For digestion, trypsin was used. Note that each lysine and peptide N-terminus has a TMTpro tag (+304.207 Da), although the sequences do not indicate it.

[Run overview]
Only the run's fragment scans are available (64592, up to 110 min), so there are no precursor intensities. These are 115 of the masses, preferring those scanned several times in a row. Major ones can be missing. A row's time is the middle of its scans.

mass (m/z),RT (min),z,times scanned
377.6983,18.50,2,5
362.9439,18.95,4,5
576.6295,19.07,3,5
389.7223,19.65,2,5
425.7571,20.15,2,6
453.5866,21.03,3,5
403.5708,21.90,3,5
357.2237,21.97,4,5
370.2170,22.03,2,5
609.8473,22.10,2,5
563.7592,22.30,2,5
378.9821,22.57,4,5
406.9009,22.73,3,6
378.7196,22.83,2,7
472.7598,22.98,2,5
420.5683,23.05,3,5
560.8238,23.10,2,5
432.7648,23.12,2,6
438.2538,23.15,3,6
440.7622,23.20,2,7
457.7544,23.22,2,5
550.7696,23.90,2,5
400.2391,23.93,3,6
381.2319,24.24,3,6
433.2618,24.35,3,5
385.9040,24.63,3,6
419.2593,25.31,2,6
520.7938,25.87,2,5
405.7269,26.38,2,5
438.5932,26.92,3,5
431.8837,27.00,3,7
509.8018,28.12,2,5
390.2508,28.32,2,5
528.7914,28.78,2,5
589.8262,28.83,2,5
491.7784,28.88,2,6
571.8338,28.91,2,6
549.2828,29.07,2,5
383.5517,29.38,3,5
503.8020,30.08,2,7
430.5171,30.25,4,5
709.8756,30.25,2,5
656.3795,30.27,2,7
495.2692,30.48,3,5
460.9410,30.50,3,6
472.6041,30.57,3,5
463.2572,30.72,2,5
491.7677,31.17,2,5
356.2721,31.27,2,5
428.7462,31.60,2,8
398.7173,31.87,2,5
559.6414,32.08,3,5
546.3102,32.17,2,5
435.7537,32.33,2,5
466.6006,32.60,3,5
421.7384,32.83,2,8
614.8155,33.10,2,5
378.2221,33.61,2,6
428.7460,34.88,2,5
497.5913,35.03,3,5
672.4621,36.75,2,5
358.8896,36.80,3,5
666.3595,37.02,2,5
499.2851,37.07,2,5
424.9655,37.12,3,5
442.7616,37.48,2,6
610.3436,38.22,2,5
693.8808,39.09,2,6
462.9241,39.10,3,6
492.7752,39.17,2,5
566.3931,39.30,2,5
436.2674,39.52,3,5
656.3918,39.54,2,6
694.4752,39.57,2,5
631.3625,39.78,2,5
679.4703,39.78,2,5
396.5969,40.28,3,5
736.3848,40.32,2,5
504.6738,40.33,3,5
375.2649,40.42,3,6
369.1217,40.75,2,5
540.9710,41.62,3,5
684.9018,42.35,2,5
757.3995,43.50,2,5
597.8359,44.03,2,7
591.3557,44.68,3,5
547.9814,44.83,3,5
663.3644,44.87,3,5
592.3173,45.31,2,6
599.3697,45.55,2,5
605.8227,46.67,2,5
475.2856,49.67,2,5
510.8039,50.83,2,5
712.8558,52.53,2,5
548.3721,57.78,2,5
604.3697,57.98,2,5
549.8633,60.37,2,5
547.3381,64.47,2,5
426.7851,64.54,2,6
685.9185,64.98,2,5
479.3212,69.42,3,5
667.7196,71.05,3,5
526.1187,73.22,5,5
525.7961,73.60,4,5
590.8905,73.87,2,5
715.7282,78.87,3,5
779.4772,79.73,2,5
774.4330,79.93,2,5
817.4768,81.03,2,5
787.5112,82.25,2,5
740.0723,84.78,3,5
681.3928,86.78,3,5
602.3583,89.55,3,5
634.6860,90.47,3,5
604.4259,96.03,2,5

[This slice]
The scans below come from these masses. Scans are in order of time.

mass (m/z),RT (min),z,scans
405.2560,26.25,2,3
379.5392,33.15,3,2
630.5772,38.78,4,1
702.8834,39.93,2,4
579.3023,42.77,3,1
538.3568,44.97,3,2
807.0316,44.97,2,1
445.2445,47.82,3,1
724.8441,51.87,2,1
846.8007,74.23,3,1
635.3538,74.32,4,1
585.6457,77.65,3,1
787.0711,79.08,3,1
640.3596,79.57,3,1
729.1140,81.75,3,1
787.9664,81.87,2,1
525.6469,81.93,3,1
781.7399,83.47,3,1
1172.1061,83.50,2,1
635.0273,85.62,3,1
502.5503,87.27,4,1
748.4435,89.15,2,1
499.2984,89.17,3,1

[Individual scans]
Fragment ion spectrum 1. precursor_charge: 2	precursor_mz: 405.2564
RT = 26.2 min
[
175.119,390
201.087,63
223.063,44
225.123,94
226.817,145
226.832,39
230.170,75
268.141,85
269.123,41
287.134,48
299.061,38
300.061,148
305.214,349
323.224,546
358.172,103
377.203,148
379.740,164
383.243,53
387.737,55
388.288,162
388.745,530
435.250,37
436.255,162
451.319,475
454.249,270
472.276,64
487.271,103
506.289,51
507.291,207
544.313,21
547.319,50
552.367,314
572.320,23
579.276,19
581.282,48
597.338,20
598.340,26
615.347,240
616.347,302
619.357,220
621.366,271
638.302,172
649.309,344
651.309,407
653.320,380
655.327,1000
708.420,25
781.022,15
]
Rank 1: no confident match

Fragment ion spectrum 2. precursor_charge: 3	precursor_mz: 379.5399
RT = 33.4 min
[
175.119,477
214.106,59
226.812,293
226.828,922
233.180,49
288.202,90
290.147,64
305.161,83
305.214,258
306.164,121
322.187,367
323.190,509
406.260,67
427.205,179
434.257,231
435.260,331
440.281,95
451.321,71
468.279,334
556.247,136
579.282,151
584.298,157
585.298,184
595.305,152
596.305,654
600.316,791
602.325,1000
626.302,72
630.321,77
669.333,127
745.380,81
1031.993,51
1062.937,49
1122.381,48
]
Rank 1: none found

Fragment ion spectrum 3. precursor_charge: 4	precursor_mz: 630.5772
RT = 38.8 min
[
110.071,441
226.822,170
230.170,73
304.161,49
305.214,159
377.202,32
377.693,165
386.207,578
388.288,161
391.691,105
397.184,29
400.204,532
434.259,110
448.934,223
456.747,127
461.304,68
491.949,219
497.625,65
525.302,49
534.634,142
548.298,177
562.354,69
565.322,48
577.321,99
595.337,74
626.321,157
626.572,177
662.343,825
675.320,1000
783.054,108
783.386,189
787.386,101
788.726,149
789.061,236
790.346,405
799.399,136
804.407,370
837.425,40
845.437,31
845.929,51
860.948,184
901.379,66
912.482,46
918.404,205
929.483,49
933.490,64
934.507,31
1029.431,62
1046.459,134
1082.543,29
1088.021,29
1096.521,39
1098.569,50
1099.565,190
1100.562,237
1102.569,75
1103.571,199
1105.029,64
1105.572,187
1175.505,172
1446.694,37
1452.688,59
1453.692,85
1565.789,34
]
Rank 1: ENNHLKEQQN(+0.98)GWQER - 0.99
Matched peaks: immonium H 110.071; y2+ 304.161; intact tag 305.214; b4-NH3++ 391.691; b4++ 400.204; b1+ 434.259; b6+++ 448.934; b5++ 456.747; b7+++ 491.949; b8+++ 534.634; b2+ 548.298; int KE 562.354; b9+++ 577.321; parent-NH3++++ 626.321; parent-NH3++++ 13C 626.572; b3+ 662.343; y5+ 675.320; y6+ 790.346; b4+ 799.399; y10++ 804.407; y11++ 860.948; y7-NH3+ 901.379; b5+ 912.482; y7+ 918.404; y12++ 929.483; y8-NH3+ 1029.431; y8+ 1046.459; b13-H2O++ 1099.565; y9+ 1175.505

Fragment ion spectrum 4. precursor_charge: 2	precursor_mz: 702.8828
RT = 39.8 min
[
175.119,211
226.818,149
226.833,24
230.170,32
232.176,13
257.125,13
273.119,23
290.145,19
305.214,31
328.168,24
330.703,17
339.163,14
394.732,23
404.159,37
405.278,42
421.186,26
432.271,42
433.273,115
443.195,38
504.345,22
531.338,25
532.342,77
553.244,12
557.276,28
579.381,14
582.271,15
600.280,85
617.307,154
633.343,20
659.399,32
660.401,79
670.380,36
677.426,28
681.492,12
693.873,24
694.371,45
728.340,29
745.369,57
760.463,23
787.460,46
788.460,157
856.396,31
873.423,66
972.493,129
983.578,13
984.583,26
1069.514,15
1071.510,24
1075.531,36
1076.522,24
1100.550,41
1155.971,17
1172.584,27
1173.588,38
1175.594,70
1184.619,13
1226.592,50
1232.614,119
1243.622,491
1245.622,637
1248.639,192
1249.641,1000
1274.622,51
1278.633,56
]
Rank 1: QVQQPVMDR - 0.99
Matched peaks: y1+ 175.119; y2-NH3+ 273.119; y2+ 290.145; intact tag 305.214; int PVM 328.168; y3-NH3+ 404.159; a1+ 405.278; y3+ 421.186; b1+ 433.273; int PVMD 443.195; a2+ 504.345; b2+ 532.342; y5-NH3+ 600.280; y5+ 617.307; b3+ 660.401; parent-H2O++ 693.873; parent-NH3++ 694.371; y6-NH3+ 728.340; y6+ 745.369; a4+ 760.463; b4+ 788.460; y7-NH3+ 856.396; y7+ 873.423; y8+ 972.493; b6+ 984.583

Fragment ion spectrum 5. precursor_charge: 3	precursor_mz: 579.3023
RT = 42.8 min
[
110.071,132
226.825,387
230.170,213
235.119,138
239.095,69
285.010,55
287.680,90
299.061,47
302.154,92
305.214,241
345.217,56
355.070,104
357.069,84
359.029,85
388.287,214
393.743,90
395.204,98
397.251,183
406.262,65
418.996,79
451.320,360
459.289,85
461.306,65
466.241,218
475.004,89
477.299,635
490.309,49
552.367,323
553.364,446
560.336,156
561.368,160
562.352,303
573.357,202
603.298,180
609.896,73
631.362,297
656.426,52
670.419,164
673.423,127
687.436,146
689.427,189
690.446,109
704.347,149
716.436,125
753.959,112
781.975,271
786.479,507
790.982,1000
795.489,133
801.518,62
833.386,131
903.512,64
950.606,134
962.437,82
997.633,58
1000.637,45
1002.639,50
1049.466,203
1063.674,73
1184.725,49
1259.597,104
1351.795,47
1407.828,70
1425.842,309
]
Rank 1: TAPLSEETHAYGR - 0.99
Matched peaks: immonium H 110.071; y5++ 302.154; intact tag 305.214; y3+ 395.204; b1+ 406.262; b2-H2O+ 459.289; y4+ 466.241; b2+ 477.299; y5+ 603.298; b4+ 687.436; y6+ 704.347; y7+ 833.386; b6+ 903.512; y8+ 962.437; y9+ 1049.466; y11+ 1259.597

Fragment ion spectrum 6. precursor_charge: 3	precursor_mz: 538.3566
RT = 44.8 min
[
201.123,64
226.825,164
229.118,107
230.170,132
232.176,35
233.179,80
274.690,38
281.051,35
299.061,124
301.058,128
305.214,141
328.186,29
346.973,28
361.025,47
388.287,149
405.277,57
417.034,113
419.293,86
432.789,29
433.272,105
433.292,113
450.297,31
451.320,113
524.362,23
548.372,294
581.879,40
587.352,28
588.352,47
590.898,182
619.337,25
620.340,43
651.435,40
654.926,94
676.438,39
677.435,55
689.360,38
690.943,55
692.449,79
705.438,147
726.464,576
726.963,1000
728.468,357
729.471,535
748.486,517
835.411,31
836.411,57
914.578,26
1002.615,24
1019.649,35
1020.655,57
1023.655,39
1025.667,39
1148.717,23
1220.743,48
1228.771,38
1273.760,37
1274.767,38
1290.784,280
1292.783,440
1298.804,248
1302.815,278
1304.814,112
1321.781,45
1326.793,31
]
Rank 1: GAKISPK - 0.85
Matched peaks: y2++ 274.690; intact tag 305.214; a2+ 405.277; b2+ 433.272; b3++ 433.292; y1+ 451.320; y2+ 548.372; b6++ 581.879; y5++ 590.898; y4+ 748.486

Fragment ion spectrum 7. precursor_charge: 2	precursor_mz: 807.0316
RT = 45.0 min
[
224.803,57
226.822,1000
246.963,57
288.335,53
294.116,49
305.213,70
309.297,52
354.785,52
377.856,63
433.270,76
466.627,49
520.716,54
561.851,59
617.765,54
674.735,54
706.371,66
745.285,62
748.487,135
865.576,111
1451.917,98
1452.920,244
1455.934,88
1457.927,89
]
Rank 1: GAKISPK - 0.75
Matched peaks: intact tag 305.213; b2+ 433.270; y4+ 748.487; b3+ 865.576

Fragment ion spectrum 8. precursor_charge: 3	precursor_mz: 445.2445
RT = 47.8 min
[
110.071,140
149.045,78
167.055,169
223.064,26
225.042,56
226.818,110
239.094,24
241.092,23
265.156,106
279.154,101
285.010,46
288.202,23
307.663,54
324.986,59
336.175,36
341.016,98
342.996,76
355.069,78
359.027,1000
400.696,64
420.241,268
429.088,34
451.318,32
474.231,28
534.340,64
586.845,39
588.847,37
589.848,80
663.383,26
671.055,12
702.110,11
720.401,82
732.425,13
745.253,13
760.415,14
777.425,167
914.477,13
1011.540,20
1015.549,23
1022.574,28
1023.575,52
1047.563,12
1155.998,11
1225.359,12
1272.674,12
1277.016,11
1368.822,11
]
Rank 1: N(+0.98)HGGEFVLR - 0.99
Matched peaks: immonium H 110.071; b2++ 279.154; y2+ 288.202; b3++ 307.663; b4++ 336.175; b5++ 400.696; b1+ 420.241; b6++ 474.231; y4+ 534.340; y5+ 663.383; y6+ 720.401; y7+ 777.425; y8+ 914.477

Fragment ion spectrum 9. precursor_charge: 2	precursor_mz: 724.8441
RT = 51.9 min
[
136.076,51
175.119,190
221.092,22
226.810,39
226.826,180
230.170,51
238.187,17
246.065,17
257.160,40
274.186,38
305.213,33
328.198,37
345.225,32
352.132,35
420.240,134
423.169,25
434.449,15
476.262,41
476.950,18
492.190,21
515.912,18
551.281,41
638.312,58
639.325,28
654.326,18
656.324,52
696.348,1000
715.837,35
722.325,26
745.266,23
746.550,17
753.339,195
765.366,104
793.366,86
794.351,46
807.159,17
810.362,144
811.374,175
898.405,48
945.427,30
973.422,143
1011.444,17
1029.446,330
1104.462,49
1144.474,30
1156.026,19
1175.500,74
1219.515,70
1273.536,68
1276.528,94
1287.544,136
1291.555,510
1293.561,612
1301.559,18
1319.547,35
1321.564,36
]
Rank 1: DMSN(+0.98)GYMAVR - 0.99
Matched peaks: immonium Y 136.076; y1+ 175.119; int GY 221.092; y2-NH3+ 257.160; y2+ 274.186; intact tag 305.213; y3-NH3+ 328.198; y3+ 345.225; int GYM 352.132; b1+ 420.240; int GYMA 423.169; y4+ 476.262; b2+ 551.281; b3+ 638.312; y5+ 639.325; y6+ 696.348; parent-H2O++ 715.837; b4+ 753.339; y7-NH3+ 794.351; b5+ 810.362; y7+ 811.374; y8+ 898.405; a6+ 945.427; b6+ 973.422; y9-H2O+ 1011.444; y9+ 1029.446; b7+ 1104.462; b8+ 1175.500

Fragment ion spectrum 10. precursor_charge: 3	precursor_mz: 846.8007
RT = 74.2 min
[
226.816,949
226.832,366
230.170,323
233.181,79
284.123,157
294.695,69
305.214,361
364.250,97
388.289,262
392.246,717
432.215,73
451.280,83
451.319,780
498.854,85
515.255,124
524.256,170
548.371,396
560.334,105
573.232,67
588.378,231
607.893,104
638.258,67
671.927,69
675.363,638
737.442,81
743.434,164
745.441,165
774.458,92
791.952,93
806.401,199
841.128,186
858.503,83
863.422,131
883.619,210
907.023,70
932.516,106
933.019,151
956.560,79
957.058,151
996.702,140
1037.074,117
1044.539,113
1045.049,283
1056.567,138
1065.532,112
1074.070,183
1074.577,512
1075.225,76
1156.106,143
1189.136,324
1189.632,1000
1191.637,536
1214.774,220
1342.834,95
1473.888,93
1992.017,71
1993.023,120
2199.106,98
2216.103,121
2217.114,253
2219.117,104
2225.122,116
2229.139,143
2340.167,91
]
Rank 1: SPADMGTTMQSMLKK - 0.99
Matched peaks: int PAD 284.123; intact tag 305.214; a1+ 364.250; b1+ 392.246; y1+ 451.319; y3++ 498.854; b3+ 560.334; int PADMGT 573.232; y5++ 607.893; y6++ 671.927; b4+ 675.363; y7++ 737.442; b5+ 806.401; parent-NH3+++ 841.128; b6+ 863.422; y2+ 883.619; y11++ 932.516; y11++ 13C 933.019; y3+ 996.702; b14++ 1044.539; y14++ 1074.070; y5+ 1214.774; y6+ 1342.834; y7+ 1473.888

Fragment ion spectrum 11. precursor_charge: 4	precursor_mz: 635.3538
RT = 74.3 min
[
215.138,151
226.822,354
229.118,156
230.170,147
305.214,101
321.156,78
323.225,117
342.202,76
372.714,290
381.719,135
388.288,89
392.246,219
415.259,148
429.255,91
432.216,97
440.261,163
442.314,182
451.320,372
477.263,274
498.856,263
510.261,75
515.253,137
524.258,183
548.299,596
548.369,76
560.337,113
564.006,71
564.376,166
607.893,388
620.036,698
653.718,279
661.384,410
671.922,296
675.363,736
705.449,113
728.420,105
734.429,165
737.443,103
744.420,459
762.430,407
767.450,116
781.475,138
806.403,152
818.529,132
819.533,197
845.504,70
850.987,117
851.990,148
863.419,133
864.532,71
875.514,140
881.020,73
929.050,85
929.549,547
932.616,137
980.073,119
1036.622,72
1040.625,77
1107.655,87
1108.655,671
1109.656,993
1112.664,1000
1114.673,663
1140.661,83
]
Same neutral mass as scan 10, in a different charge state and at about the same time. Recurring here: scan 10's b4+, b5+, b6+, y1+, y3++, y5++, y6++ and y7++.
Rank 1: SPADMGTTMQSMLKK - 0.99
Matched peaks: intact tag 305.214; b1+ 392.246; y2++ 442.314; y1+ 451.320; y3++ 498.856; b3+ 560.337; y4++ 564.376; y5++ 607.893; y6++ 671.922; b4+ 675.363; y7++ 737.443; b5+ 806.403; b6+ 863.419

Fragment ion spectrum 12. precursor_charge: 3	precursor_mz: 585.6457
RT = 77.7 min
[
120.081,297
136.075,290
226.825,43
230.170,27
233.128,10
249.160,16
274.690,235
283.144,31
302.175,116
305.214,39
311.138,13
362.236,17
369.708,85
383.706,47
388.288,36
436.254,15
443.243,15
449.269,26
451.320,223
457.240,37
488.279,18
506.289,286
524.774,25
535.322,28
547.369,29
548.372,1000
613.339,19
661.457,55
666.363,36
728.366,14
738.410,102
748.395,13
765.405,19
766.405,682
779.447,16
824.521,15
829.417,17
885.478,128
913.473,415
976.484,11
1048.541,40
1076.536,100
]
Rank 1: MVMLFTN(+0.98)SHTIR - 0.90
Matched peaks: immonium F 120.081; intact tag 305.214; b1+ 436.254; b2+ 535.322; y5+ 613.339; b3+ 666.363; y6+ 728.366; b4+ 779.447; y7+ 829.417; y8+ 976.484

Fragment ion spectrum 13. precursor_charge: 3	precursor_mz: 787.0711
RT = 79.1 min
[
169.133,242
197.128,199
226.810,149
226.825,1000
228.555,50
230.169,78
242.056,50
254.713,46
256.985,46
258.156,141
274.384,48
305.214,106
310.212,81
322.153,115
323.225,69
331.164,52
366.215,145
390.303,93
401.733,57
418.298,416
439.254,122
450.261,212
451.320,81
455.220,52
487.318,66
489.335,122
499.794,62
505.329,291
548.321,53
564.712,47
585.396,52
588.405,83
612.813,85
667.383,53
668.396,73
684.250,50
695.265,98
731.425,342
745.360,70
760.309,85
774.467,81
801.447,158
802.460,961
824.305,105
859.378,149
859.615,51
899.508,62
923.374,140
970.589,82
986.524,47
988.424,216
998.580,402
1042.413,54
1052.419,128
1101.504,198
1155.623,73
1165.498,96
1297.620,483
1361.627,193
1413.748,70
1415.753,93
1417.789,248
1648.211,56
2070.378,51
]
Rank 1: ISPEAPVPVLEVEEEDM(+15.99)R - 0.99
Matched peaks: y2-CH4SO+ 258.156; intact tag 305.214; int PVL 310.212; y2+ 322.153; a1+ 390.303; b1+ 418.298; int PVLE 439.254; b2-H2O+ 487.318; b2+ 505.329; y5+ 695.265; b4+ 731.425; y6-CH4SO+ 760.309; a5+ 774.467; b5+ 802.460; y6+ 824.305; y7-CH4SO+ 859.378; b6+ 899.508; y7+ 923.374; a7+ 970.589; y8-CH4SO+ 988.424; b7+ 998.580; y8+ 1052.419; y9-CH4SO+ 1101.504; y9+ 1165.498; y11-CH4SO+ 1297.620; y11+ 1361.627

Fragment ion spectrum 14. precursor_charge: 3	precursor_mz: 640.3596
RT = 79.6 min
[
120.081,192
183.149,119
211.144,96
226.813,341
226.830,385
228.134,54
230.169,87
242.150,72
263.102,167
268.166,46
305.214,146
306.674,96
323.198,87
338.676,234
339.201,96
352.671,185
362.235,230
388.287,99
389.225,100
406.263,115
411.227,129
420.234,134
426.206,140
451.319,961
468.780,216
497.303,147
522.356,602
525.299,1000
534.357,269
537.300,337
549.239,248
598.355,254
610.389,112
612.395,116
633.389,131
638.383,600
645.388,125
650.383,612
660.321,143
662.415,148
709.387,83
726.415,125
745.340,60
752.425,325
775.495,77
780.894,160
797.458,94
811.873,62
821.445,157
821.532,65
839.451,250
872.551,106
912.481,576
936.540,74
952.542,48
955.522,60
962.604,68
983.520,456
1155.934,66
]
Rank 1: TMLFDAPLQM(+15.99)K - 0.99
Matched peaks: immonium F 120.081; intact tag 305.214; int PLQ 339.201; b1+ 406.263; y1+ 451.319; y5++ 468.780; y2-CH4SO+ 534.357; b2+ 537.300; y2+ 598.355; b3+ 650.383; y3-CH4SO+ 662.415; y3-NH3+ 709.387; y3+ 726.415; y4-CH4SO+ 775.495; b4+ 797.458; y5-CH4SO+ 872.551; b5+ 912.481; y5+ 936.540; a6+ 955.522; b6+ 983.520

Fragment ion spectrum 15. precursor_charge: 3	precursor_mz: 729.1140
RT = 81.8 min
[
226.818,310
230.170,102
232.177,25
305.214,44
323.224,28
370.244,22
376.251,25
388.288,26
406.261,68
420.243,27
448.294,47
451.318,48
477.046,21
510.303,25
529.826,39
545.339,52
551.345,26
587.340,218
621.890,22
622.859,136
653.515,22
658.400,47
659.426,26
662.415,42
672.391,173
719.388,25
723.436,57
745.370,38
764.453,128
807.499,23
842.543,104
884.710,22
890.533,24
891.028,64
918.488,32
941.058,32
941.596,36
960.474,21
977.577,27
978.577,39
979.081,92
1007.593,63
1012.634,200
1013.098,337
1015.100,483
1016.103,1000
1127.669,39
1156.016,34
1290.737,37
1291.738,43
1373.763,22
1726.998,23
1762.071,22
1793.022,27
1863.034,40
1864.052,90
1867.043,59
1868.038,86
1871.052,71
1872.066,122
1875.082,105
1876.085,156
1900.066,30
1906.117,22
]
Rank 1: TGKYDAVIALGTVIR - 0.99
Matched peaks: intact tag 305.214; y3-NH3+ 370.244; b1+ 406.261; b3++ 448.294; b4++ 529.826; y5+ 545.339; b5++ 587.340; b6++ 622.859; b7++ 672.391; parent-NH3+++ 723.436; b9++ 764.453; y8+ 842.543; y14++ 890.533; b12-H2O++ 891.028; y11+ 1127.669; y12+ 1290.737; y12+ 13C 1291.738

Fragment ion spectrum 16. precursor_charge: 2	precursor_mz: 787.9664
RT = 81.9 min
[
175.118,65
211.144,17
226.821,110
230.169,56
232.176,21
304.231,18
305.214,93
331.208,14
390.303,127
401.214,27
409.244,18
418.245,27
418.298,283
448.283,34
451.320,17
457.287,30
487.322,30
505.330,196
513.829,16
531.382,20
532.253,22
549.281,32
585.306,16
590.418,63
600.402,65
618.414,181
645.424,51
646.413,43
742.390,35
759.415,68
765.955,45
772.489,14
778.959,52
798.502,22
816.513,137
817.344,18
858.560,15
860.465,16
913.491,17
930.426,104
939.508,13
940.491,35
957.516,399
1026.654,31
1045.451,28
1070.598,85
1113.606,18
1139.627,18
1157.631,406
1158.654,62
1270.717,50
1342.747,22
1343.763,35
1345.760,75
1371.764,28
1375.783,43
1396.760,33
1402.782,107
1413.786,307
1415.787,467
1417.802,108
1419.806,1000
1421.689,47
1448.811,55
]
Rank 1: ISLPTPIMSGVR - 0.99
Matched peaks: y1+ 175.118; int LP 211.144; intact tag 305.214; y3+ 331.208; a1+ 390.303; y4-NH3+ 401.214; int LPTP 409.244; b1+ 418.298; b2-H2O+ 487.322; b2+ 505.330; y5-NH3+ 532.253; y5+ 549.281; int PIMSGV 585.306; a3+ 590.418; b3-H2O+ 600.402; b3+ 618.414; y7-NH3+ 742.390; y7+ 759.415; parent-H2O++ 778.959; b5-H2O+ 798.502; b5+ 816.513; y8+ 860.465; y9-H2O+ 939.508; y9-NH3+ 940.491; y9+ 957.516; b7+ 1026.654; y10+ 1070.598; y11-H2O+ 1139.627; y11+ 1157.631

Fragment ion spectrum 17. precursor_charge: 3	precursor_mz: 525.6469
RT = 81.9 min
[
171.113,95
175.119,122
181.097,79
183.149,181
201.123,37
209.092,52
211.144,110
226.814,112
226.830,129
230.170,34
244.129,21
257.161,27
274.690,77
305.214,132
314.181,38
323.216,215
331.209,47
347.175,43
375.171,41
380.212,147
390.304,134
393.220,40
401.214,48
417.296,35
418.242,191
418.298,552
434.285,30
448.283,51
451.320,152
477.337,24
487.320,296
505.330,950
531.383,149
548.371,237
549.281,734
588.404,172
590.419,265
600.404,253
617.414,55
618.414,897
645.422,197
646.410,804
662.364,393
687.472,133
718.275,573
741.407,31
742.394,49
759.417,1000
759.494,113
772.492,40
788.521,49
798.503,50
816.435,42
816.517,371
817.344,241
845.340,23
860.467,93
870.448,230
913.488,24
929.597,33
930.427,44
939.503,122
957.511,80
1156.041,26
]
The same neutral mass as scan 16, at another charge and at about the same time. Shared peaks include scan 16's b3+, b5+, y1+, y3+, y5+, y7+, y8+ and y9+.
Rank 1: ISLPTPIMSGVR - 0.99
Matched peaks: y1+ 175.119; int LP-CO 183.149; int SL 201.123; int LP 211.144; int SGV 244.129; y2-NH3+ 257.161; intact tag 305.214; y3-NH3+ 314.181; y3+ 331.209; int MSGV 375.171; y7++ 380.212; a1+ 390.304; y4-NH3+ 401.214; y4+ 418.242; b1+ 418.298; a2+ 477.337; b2-H2O+ 487.320; b2+ 505.330; y5+ 549.281; a3+ 590.419; b3-H2O+ 600.404; b3+ 618.414; y6+ 662.364; y7-H2O+ 741.407; y7-NH3+ 742.394; y7+ 759.417; a5+ 788.521; b5-H2O+ 798.503; b5+ 816.517; y8+ 860.467; y9-H2O+ 939.503; y9+ 957.511
Probable co-eluting peptide: LLGVEIPPK (3+, m/z 525.34): y1+ 451.320; b2+ 531.383; y2+ 548.371; b3+ 588.404; y3+ 645.422; b4+ 687.472; b6+ 929.597

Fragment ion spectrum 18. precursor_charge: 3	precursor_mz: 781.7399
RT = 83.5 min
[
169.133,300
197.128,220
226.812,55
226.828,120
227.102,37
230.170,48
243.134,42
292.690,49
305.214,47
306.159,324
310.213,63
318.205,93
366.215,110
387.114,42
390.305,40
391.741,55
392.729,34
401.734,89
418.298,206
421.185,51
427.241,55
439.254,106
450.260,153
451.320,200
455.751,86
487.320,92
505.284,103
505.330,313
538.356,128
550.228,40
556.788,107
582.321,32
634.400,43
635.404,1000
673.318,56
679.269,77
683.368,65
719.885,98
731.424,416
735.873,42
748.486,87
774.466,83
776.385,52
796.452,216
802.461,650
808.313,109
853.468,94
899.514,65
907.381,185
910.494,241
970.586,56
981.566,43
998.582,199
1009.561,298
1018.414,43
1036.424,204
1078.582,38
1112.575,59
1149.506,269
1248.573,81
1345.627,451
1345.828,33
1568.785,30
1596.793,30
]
Against scan 13, this peptide measures about 15.99 Da lighter. Recurring here: scan 13's b1+, b2+, b4+, b5+, b6+ and b7+. Moved by the same mass: that scan's y2+ to 306.159, y5+ to 679.269, y6+ to 808.313, y7+ to 907.381, y8+ to 1036.424.
Rank 1: ISPEAPVPVLEVEEEDMR - 0.99
Matched peaks: int PV-CO 169.133; int PV 197.128; int PE 227.102; int LE 243.134; intact tag 305.214; y2+ 306.159; int PVL 310.213; a1+ 390.305; b1+ 418.298; y3+ 421.185; int PVLE 439.254; b2-H2O+ 487.320; b2+ 505.330; y4+ 550.228; y11++ 673.318; y5+ 679.269; b4+ 731.424; a5+ 774.466; b5+ 802.461; y6+ 808.313; b6+ 899.514; y7+ 907.381; a7+ 970.586; b7+ 998.582; y8-H2O+ 1018.414; y8+ 1036.424; y9+ 1149.506; y10+ 1248.573; y11+ 1345.627

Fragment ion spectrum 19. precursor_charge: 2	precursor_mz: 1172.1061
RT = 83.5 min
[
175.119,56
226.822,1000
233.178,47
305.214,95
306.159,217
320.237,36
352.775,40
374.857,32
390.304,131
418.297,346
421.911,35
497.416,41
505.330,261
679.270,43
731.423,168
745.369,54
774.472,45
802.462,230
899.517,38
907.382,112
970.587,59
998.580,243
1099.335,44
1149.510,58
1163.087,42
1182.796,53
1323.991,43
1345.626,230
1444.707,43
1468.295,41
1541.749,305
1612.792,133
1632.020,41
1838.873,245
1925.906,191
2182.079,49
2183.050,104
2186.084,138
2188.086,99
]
Same neutral mass as scan 18, at another charge and at about the same time. Shared peaks include that scan's b5+, b6+, b7+, y2+, y5+, y7+, y9+ and y11+.
Rank 1: ISPEAPVPVLEVEEEDMR - 0.99
Matched peaks: y1+ 175.119; intact tag 305.214; y2+ 306.159; a1+ 390.304; b1+ 418.297; b2+ 505.330; y5+ 679.270; b4+ 731.423; a5+ 774.472; b5+ 802.462; b6+ 899.517; y7+ 907.382; a7+ 970.587; b7+ 998.580; y9+ 1149.510; parent-H2O++ 1163.087; y11+ 1345.626; y12+ 1444.707; y13+ 1541.749; y14+ 1612.792; y16+ 1838.873; y17+ 1925.906

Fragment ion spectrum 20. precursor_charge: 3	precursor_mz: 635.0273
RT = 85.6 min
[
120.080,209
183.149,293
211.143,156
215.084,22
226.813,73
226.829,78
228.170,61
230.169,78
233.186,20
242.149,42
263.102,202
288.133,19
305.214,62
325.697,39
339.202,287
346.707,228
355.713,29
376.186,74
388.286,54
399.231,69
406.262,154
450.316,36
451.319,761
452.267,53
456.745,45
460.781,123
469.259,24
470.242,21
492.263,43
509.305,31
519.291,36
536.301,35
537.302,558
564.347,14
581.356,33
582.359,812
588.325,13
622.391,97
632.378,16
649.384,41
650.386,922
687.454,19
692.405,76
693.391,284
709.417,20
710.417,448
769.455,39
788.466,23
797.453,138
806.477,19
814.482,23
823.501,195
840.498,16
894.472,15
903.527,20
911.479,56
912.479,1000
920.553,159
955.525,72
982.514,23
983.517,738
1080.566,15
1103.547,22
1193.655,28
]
Compared with scan 14, the neutral mass is about 16.00 Da lighter. The peaks in common include that scan's b1+, b2+, b3+, b4+, b5+, b6+ and y1+. Moved by the same mass, divided by the ion's charge: that scan's y2+ to 582.359, y3+ to 710.417, y5+ to 920.553, y5++ to 460.781.
Rank 1: TMLFDAPLQMK - 0.99
Matched peaks: immonium F 120.080; int PL-CO 183.149; int PL 211.143; int LQ 242.149; int FD 263.102; intact tag 305.214; int PLQ 339.202; y3++ 355.713; int LFD 376.186; b1+ 406.262; y1+ 451.319; y5-NH3++ 452.267; y5++ 460.781; int PLQM 470.242; a2+ 509.305; b2-H2O+ 519.291; b2+ 537.302; y2-H2O+ 564.347; y2+ 582.359; a3+ 622.391; b3-H2O+ 632.378; b3+ 650.386; y3-H2O+ 692.405; y3-NH3+ 693.391; y3+ 710.417; a4+ 769.455; b4+ 797.453; y4-NH3+ 806.477; y4+ 823.501; b5-H2O+ 894.472; y5-NH3+ 903.527; b5+ 912.479; y5+ 920.553; a6+ 955.525; b6+ 983.517; b7+ 1080.566; b8+ 1193.655

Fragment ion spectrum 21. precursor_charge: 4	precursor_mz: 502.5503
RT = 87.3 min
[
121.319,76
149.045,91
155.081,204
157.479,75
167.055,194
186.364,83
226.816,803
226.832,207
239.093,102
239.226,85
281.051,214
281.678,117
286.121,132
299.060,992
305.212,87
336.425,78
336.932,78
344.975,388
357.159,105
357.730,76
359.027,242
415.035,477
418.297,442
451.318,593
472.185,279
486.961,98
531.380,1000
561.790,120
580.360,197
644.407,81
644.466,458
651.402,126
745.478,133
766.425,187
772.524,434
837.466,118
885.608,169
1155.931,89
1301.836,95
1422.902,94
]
Rank 1: ILIQLPGMADAEK - 0.99
Matched peaks: int PG 155.081; y2-H2O++ 281.678; int PGM 286.121; intact tag 305.212; int PGMA 357.159; b1+ 418.297; y1+ 451.318; int PGMAD 472.185; b2+ 531.380; y8++ 561.790; y2+ 580.360; b3+ 644.466; y3+ 651.402; y4+ 766.425; b4+ 772.524; y5+ 837.466; b5+ 885.608

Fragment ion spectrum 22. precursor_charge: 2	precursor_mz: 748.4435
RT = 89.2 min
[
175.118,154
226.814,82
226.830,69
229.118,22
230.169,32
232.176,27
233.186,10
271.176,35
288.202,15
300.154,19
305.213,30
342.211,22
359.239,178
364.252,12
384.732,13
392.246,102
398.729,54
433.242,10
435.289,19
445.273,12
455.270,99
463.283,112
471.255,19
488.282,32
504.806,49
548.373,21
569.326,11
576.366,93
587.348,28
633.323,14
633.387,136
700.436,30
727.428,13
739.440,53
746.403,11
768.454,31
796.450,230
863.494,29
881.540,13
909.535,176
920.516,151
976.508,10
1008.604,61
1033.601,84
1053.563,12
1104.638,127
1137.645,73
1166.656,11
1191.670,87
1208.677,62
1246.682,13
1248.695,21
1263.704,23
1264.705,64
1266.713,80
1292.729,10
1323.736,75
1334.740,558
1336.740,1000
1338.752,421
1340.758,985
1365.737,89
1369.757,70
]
Rank 1: SAIGYIVEALR - 0.99
Matched peaks: y1+ 175.118; y2-NH3+ 271.176; y2+ 288.202; int VEA 300.154; intact tag 305.213; y3-NH3+ 342.211; y3+ 359.239; a1+ 364.252; b1+ 392.246; int GYIV 433.242; a2+ 435.289; b2-H2O+ 445.273; b2+ 463.283; y4-NH3+ 471.255; y4+ 488.282; a3+ 548.373; b3+ 576.366; y5+ 587.348; b4+ 633.387; y6+ 700.436; parent-H2O++ 739.440; a5+ 768.454; b5+ 796.450; y7+ 863.494; a6+ 881.540; b6+ 909.535; y8+ 920.516; b7+ 1008.604; y9+ 1033.601; y10+ 1104.638; b8+ 1137.645; b9+ 1208.677

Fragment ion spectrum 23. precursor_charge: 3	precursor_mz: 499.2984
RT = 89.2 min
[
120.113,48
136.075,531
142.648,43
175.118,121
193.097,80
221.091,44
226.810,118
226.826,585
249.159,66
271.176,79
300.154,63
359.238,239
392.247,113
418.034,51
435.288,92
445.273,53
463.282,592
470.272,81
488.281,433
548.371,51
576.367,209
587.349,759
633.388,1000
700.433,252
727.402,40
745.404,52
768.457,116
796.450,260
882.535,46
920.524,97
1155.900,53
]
The same neutral mass as scan 22, at another charge and at about the same time. Shared peaks include that scan's b4+, b5+, y1+, y3+, y4+, y5+, y6+ and y8+.
Rank 1: SAIGYIVEALR - 0.99
Matched peaks: immonium Y 136.075; y1+ 175.118; int GY-CO 193.097; int GY 221.091; y2-NH3+ 271.176; int VEA 300.154; y3+ 359.238; b1+ 392.247; a2+ 435.288; b2-H2O+ 445.273; b2+ 463.282; y4-H2O+ 470.272; y4+ 488.281; a3+ 548.371; b3+ 576.367; y5+ 587.349; b4+ 633.388; y6+ 700.433; a5+ 768.457; b5+ 796.450; y8+ 920.524

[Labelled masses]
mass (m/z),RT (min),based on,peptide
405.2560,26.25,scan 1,unknown
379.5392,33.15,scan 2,unknown
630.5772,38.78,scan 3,ENNHLKEQQN(+0.98)GWQER
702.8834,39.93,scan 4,QVQQPVMDR
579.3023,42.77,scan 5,TAPLSEETHAYGR
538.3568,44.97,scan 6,GAKISPK
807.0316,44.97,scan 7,GAKISPK (uncertain)
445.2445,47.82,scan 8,N(+0.98)HGGEFVLR
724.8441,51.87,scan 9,DMSN(+0.98)GYMAVR
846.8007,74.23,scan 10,SPADMGTTMQSMLKK
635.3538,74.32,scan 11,SPADMGTTMQSMLKK
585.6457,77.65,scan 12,MVMLFTN(+0.98)SHTIR
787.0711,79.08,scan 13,ISPEAPVPVLEVEEEDM(+15.99)R
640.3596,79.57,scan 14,TMLFDAPLQM(+15.99)K
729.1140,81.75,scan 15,TGKYDAVIALGTVIR
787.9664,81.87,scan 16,ISLPTPIMSGVR
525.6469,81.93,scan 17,ISLPTPIMSGVR
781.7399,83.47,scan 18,ISPEAPVPVLEVEEEDMR
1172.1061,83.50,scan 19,ISPEAPVPVLEVEEEDMR
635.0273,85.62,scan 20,TMLFDAPLQMK
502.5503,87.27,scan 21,ILIQLPGMADAEK
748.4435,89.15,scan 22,SAIGYIVEALR
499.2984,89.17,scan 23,SAIGYIVEALR